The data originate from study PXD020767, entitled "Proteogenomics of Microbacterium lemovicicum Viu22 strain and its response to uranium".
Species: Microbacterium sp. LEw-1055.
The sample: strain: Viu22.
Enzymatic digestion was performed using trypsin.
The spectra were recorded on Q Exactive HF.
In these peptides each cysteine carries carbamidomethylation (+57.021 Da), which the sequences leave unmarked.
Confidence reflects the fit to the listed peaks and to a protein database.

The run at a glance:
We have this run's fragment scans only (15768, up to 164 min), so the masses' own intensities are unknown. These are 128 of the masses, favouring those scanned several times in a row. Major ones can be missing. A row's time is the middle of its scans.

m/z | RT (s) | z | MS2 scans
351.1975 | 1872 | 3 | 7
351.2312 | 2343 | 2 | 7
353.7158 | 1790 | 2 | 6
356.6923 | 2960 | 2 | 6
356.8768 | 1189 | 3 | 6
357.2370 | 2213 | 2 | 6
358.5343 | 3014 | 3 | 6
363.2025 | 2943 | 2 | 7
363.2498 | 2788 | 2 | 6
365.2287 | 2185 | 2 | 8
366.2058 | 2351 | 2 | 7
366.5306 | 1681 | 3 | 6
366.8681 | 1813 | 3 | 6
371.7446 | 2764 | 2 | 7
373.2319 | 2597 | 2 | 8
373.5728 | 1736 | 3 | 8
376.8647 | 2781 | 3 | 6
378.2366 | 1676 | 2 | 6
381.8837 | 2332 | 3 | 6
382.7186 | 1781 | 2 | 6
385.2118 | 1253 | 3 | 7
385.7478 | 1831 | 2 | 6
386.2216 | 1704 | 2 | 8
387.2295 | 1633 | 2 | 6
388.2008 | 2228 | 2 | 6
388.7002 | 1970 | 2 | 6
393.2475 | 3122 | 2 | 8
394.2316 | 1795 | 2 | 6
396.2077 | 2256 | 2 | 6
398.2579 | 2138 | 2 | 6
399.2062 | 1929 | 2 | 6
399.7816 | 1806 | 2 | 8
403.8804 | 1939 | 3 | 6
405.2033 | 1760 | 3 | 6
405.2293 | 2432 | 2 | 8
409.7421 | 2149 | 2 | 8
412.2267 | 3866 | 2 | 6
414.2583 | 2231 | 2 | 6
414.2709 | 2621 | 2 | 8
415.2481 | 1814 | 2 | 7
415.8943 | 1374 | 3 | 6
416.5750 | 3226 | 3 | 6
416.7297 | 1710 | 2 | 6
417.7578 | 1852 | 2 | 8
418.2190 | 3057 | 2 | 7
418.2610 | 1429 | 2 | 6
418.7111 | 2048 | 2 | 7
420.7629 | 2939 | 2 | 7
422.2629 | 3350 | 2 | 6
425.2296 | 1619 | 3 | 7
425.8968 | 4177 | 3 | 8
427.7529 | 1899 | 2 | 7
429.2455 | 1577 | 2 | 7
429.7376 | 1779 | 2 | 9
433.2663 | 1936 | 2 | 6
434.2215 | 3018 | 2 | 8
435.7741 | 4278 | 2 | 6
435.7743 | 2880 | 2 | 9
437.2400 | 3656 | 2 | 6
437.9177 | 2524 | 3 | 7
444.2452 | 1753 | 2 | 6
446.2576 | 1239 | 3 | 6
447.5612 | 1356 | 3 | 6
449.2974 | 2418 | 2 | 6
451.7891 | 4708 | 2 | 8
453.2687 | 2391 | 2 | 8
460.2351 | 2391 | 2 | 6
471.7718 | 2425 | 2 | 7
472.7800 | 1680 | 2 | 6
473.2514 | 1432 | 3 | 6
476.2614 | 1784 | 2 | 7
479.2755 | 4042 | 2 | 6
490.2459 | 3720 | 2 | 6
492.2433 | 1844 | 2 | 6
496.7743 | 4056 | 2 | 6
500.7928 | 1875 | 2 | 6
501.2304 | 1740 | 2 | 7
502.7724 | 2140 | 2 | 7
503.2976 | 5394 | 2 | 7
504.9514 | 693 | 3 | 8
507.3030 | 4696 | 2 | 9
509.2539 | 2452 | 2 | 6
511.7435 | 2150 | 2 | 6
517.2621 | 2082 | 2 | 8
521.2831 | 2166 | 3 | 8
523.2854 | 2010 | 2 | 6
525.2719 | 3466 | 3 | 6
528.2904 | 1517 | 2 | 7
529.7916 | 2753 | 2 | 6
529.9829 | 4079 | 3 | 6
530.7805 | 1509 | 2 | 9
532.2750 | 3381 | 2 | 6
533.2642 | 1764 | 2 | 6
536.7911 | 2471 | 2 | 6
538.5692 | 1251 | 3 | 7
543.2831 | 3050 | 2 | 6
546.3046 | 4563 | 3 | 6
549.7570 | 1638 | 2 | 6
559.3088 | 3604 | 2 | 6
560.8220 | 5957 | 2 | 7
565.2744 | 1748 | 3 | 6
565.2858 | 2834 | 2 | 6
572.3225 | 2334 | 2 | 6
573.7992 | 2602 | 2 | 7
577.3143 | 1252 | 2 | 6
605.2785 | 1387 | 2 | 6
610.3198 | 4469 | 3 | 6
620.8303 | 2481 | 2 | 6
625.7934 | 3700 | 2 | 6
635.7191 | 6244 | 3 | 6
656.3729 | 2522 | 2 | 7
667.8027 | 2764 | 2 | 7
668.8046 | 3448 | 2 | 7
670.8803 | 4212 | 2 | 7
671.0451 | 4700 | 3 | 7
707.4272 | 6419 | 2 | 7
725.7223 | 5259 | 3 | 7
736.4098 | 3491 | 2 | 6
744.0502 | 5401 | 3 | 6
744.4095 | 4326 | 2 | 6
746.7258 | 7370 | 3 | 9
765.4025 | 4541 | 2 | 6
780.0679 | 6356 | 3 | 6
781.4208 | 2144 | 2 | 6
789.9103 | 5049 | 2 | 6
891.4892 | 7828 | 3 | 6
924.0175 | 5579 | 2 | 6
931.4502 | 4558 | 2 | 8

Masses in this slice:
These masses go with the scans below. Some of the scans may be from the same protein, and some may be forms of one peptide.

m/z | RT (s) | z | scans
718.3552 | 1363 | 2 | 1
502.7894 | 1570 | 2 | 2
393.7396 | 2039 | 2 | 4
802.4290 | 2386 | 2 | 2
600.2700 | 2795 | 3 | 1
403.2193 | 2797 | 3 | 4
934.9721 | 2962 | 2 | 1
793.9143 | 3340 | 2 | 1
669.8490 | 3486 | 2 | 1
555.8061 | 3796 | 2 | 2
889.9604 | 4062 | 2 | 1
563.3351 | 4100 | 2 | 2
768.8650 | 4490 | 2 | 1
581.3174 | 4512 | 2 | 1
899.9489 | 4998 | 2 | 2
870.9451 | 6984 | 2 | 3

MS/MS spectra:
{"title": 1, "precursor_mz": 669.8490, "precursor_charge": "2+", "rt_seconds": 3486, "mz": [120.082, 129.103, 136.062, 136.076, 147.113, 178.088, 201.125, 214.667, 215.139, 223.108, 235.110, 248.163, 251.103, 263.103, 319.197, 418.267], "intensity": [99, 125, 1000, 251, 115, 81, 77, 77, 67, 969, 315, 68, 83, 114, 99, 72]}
Peptide call: SYGSGAADVLVATK
Reliability: 90%
Fragment assignments: 223.108 = a_2, 136.076 = imm. Y, 129.103 = y_1-H2O, 147.113 = y_1, 319.197 = y_3, 251.103 = b_2, 418.267 = y_4, 248.163 = y_2

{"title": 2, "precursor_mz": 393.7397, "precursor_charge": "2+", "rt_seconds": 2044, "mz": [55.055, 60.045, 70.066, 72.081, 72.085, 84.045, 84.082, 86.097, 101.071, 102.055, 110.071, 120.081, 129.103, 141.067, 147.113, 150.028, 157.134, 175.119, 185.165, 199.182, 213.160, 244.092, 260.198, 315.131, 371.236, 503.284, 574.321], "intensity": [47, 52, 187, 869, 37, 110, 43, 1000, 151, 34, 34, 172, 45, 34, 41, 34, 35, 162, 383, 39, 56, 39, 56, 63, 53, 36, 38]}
Peptide call: VLADQLK
Reliability: 90%
Fragment assignments: 86.097 = imm. L/I, 72.081 = imm. V, 185.165 = a_2, 101.071 = imm. Q, 84.045 = imm. Q-NH3, 315.131 = internal ADQ, 213.160 = b_2, 260.198 = y_2, 129.103 = y_1-H2O, 84.082 = imm. K-NH3, 147.113 = y_1, 244.092 = internal DQ, 574.321 = y_5, 503.284 = y_4

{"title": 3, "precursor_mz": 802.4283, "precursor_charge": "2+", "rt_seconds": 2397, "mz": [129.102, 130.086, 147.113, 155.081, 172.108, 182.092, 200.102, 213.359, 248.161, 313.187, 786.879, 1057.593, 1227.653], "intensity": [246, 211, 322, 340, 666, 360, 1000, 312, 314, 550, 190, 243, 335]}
Peptide call: QAISM[Oxidation]SINRPEITK
Reliability: 90%
Fragment assignments: 200.102 = b_2, 172.108 = a_2, 313.187 = b_3, 182.092 = b_2-H2O, 147.113 = y_1, 248.161 = y_2, 129.102 = y_1-H2O, 1057.593 = y_9, 130.086 = y_1-NH3

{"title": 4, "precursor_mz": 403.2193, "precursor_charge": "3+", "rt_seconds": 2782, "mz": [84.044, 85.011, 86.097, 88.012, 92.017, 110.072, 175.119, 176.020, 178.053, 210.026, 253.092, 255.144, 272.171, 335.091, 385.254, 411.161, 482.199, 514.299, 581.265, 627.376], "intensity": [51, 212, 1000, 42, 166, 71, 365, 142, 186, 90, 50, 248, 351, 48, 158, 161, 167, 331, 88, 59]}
Peptide call: ASHDAVIEIPR
Reliability: 99%
Fragment assignments: 86.097 = imm. L/I, 175.119 = y_1, 272.171 = y_2, 514.299 = y_4, 255.144 = y_2-NH3, 482.199 = b_5, 411.161 = b_4, 385.254 = y_3, 581.265 = b_6, 110.072 = imm. H, 627.376 = y_5, 84.044 = imm. E-H2O, 253.092 = internal HD

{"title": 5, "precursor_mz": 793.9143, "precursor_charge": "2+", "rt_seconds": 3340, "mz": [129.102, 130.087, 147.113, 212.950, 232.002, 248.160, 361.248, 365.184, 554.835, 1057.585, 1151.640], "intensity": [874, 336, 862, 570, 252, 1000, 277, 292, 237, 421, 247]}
Compared with scan 3, this peptide measures about 17.03 Da lighter. Shared peaks include that scan's y_1, y_2 and y_9.
Peptide call: [Gln->pyro-Glu]-QAISM[Oxidation]SINRPEITK
Reliability: 90%
Fragment assignments: 248.160 = y_2, 129.102 = y_1-H2O, 147.113 = y_1, 1057.585 = y_9, 130.087 = y_1-NH3, 365.184 = b_4-H2O, 361.248 = y_3

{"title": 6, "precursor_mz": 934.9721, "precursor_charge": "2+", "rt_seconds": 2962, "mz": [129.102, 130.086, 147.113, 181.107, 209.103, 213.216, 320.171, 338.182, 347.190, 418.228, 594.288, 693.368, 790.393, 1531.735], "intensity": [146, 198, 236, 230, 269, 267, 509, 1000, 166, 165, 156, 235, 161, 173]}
Peptide call: SIHAGQVTVADGSDLAAEK
Reliability: 90%
Fragment assignments: 338.182 = b_3, 320.171 = b_3-H2O, 209.103 = internal HA, 147.113 = y_1, 693.368 = b_7, 181.107 = internal HA-CO, 130.086 = y_1-NH3, 1531.735 = y_16, 347.190 = y_3, 418.228 = y_4, 790.393 = y_8, 594.288 = b_6, 129.102 = y_1-H2O

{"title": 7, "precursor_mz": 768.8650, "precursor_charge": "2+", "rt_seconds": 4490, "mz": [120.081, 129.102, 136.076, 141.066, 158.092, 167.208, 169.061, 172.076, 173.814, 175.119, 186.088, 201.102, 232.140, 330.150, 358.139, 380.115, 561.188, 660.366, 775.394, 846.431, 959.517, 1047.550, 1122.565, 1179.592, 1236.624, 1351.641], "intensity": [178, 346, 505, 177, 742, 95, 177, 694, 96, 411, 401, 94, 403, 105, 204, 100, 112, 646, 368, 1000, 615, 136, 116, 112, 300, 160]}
Peptide call: NADGGYIADAETLAR
Reliability: 99%
Fragment assignments: 846.431 = y_8, 158.092 = a_2, 660.366 = y_6, 959.517 = y_9, 136.076 = imm. Y, 175.119 = y_1, 186.088 = b_2, 775.394 = y_7, 1236.624 = y_12, 358.139 = b_4, 169.061 = b_2-NH3, 1351.641 = y_13, 1122.565 = y_10, 561.188 = b_6-NH3, 1179.592 = y_11

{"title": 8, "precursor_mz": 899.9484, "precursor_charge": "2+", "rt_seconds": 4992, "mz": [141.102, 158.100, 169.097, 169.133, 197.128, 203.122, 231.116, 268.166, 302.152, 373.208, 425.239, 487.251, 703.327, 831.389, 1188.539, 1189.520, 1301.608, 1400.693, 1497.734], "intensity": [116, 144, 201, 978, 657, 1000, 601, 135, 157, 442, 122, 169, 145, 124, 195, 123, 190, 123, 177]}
Peptide call: MVAPVLDEIQSENPEK
Reliability: 99%
Fragment assignments: 203.122 = a_2, 169.133 = internal PV-CO, 197.128 = internal PV, 231.116 = b_2, 373.208 = y_3, 169.097 = internal AP, 1188.539 = y_10, 1497.734 = y_13, 487.251 = y_4, 302.152 = b_3, 703.327 = y_6, 268.166 = internal VAP, 831.389 = y_7, 1400.693 = y_12, 425.239 = internal PVLD, 141.102 = internal AP-CO

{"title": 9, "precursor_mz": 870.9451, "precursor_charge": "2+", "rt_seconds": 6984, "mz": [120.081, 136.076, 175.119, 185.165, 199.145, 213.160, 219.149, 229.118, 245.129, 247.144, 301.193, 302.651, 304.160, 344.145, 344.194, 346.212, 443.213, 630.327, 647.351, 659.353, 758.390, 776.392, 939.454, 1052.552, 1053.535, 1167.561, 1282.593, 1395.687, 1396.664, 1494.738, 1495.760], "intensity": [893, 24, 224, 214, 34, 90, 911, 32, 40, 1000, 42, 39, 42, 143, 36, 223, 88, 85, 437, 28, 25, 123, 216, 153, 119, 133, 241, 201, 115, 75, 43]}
Peptide call: FVVIDDLYEPFVER
Reliability: 99%
Fragment assignments: 247.144 = b_2, 219.149 = a_2, 120.081 = imm. F, 647.351 = y_5, 1282.593 = y_10, 175.119 = y_1, 346.212 = b_3, 939.454 = y_7, 185.165 = internal VI-CO, 1395.687 = y_11, 1052.552 = y_8, 344.145 = internal IDD, 1167.561 = y_9, 776.392 = y_6, 213.160 = internal VI, 443.213 = internal VIDD, 630.327 = y_5-NH3, 1494.738 = y_12, 304.160 = y_2, 245.129 = internal PF, 344.194 = internal PFV, 199.145 = internal VV, 229.118 = internal ID, 758.390 = y_6-H2O, 136.076 = imm. Y

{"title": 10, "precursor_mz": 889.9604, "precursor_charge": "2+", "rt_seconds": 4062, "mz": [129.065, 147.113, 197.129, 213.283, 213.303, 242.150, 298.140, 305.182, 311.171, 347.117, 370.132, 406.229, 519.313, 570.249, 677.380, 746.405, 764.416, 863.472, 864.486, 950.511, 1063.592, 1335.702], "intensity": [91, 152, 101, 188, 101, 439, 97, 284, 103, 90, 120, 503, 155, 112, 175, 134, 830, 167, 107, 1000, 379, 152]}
Peptide call: GALSDGSQLSVSGTLTGTK
Reliability: 99%
Fragment assignments: 950.511 = y_10, 764.416 = y_8, 406.229 = y_4, 242.150 = b_3, 1063.592 = y_11, 305.182 = y_3, 677.380 = y_7, 863.472 = y_9, 519.313 = y_5, 1335.702 = y_14, 147.113 = y_1, 746.405 = y_8-H2O, 570.249 = b_7-H2O, 311.171 = b_4-H2O, 129.065 = b_2, 347.117 = internal SDGS

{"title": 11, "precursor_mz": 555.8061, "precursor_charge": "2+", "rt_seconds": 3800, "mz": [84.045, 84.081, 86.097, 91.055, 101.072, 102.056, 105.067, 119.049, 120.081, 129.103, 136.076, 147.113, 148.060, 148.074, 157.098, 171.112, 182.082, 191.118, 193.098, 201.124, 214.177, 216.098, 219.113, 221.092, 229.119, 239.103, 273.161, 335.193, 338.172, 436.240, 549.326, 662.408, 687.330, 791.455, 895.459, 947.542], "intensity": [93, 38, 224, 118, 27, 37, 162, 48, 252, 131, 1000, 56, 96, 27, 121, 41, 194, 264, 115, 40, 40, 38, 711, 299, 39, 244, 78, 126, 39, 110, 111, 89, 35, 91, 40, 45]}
Peptide call: YGVEILTSTK
Reliability: 99%
Fragment assignments: 136.076 = imm. Y, 221.092 = b_2, 86.097 = imm. L/I, 129.103 = y_1-H2O, 335.193 = y_3, 157.098 = internal GV, 193.098 = a_2, 549.326 = y_5, 436.240 = y_4, 84.045 = imm. E-H2O, 791.455 = y_7, 662.408 = y_6, 147.113 = y_1, 947.542 = y_9, 201.124 = internal VE-CO, 229.119 = internal VE, 84.081 = imm. K-NH3, 102.056 = imm. E

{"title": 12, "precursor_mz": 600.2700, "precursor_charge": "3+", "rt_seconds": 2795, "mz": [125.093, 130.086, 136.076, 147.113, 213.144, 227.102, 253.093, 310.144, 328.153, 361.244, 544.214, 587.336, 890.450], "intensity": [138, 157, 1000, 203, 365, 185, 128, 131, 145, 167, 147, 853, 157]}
Peptide call: MGADHYYATSDPETLK
Reliability: 90%
Fragment assignments: 136.076 = imm. Y, 587.336 = y_5, 147.113 = y_1, 227.102 = internal PE, 361.244 = y_3, 130.086 = y_1-NH3, 890.450 = y_8, 328.153 = internal PET, 253.093 = internal DH

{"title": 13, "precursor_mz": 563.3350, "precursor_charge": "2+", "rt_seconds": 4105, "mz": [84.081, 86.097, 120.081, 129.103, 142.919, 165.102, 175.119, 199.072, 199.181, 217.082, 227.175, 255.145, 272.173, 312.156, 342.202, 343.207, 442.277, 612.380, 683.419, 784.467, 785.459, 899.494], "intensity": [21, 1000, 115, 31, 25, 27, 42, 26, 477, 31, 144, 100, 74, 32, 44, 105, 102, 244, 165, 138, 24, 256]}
Peptide call: LLDTAGLVAPR
Reliability: 75%
Competing matches: ILDTAGLVAPR 20%
Fragment assignments (top candidate): 86.097 = imm. L/I, 199.181 = a_2, 899.494 = y_9, 612.380 = y_6, 683.419 = y_7, 227.175 = b_2, 784.467 = y_8, 343.207 = y_3, 442.277 = y_4, 255.145 = y_2-NH3, 272.173 = y_2, 342.202 = b_3, 175.119 = y_1, 217.082 = internal DT, 199.072 = internal DT-H2O

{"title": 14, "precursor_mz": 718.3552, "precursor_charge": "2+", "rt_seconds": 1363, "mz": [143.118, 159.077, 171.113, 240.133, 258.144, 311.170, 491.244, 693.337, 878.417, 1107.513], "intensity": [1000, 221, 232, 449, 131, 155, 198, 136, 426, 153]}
Peptide call: GISAASAGQTTSGAEK
Reliability: 90%
Fragment assignments: 143.118 = a_2, 240.133 = b_3-H2O, 878.417 = y_9, 171.113 = b_2, 159.077 = internal SA, 491.244 = y_5, 311.170 = b_4-H2O, 1107.513 = y_12, 693.337 = y_7, 258.144 = b_3

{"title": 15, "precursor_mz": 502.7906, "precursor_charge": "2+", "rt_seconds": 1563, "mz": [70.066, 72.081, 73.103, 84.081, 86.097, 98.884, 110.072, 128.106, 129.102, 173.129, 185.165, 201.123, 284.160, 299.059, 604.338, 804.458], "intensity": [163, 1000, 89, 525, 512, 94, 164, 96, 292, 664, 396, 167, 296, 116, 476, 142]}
Peptide call: VTTVGTTAVR
Reliability: 60%
Fragment assignments: 72.081 = imm. V, 173.129 = a_2, 604.338 = y_6, 284.160 = b_3-H2O, 201.123 = b_2, 804.458 = y_8

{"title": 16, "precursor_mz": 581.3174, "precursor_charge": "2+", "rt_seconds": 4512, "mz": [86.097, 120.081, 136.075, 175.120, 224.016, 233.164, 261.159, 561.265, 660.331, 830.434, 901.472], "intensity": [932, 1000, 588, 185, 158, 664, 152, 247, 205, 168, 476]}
Peptide call: LFAGLVGEAER
Reliability: 99%
Fragment assignments: 120.081 = imm. F, 86.097 = imm. L/I, 233.164 = a_2, 901.472 = y_9, 561.265 = y_5, 660.331 = y_6, 175.120 = y_1, 830.434 = y_8, 261.159 = b_2

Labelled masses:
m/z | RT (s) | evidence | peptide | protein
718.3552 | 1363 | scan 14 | GISAASAGQTTSGAEK | -
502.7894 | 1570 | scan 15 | VTTVGTTAVR (uncertain) | -
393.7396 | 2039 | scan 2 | VLADQLK | -
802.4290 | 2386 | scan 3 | QAISM[Oxidation]SINRPEITK | -
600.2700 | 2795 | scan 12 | MGADHYYATSDPETLK | -
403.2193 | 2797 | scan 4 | ASHDAVIEIPR | -
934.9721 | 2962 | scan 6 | SIHAGQVTVADGSDLAAEK | -
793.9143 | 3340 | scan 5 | [Gln->pyro-Glu]-QAISM[Oxidation]SINRPEITK | -
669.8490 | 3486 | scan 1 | SYGSGAADVLVATK | -
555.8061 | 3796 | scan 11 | YGVEILTSTK | -
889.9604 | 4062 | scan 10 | GALSDGSQLSVSGTLTGTK | -
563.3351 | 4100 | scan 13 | LLDTAGLVAPR (I or L uncertain) | -
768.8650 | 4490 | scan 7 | NADGGYIADAETLAR | purQ
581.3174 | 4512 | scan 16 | LFAGLVGEAER | -
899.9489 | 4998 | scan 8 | MVAPVLDEIQSENPEK | -
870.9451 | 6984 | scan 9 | FVVIDDLYEPFVER | -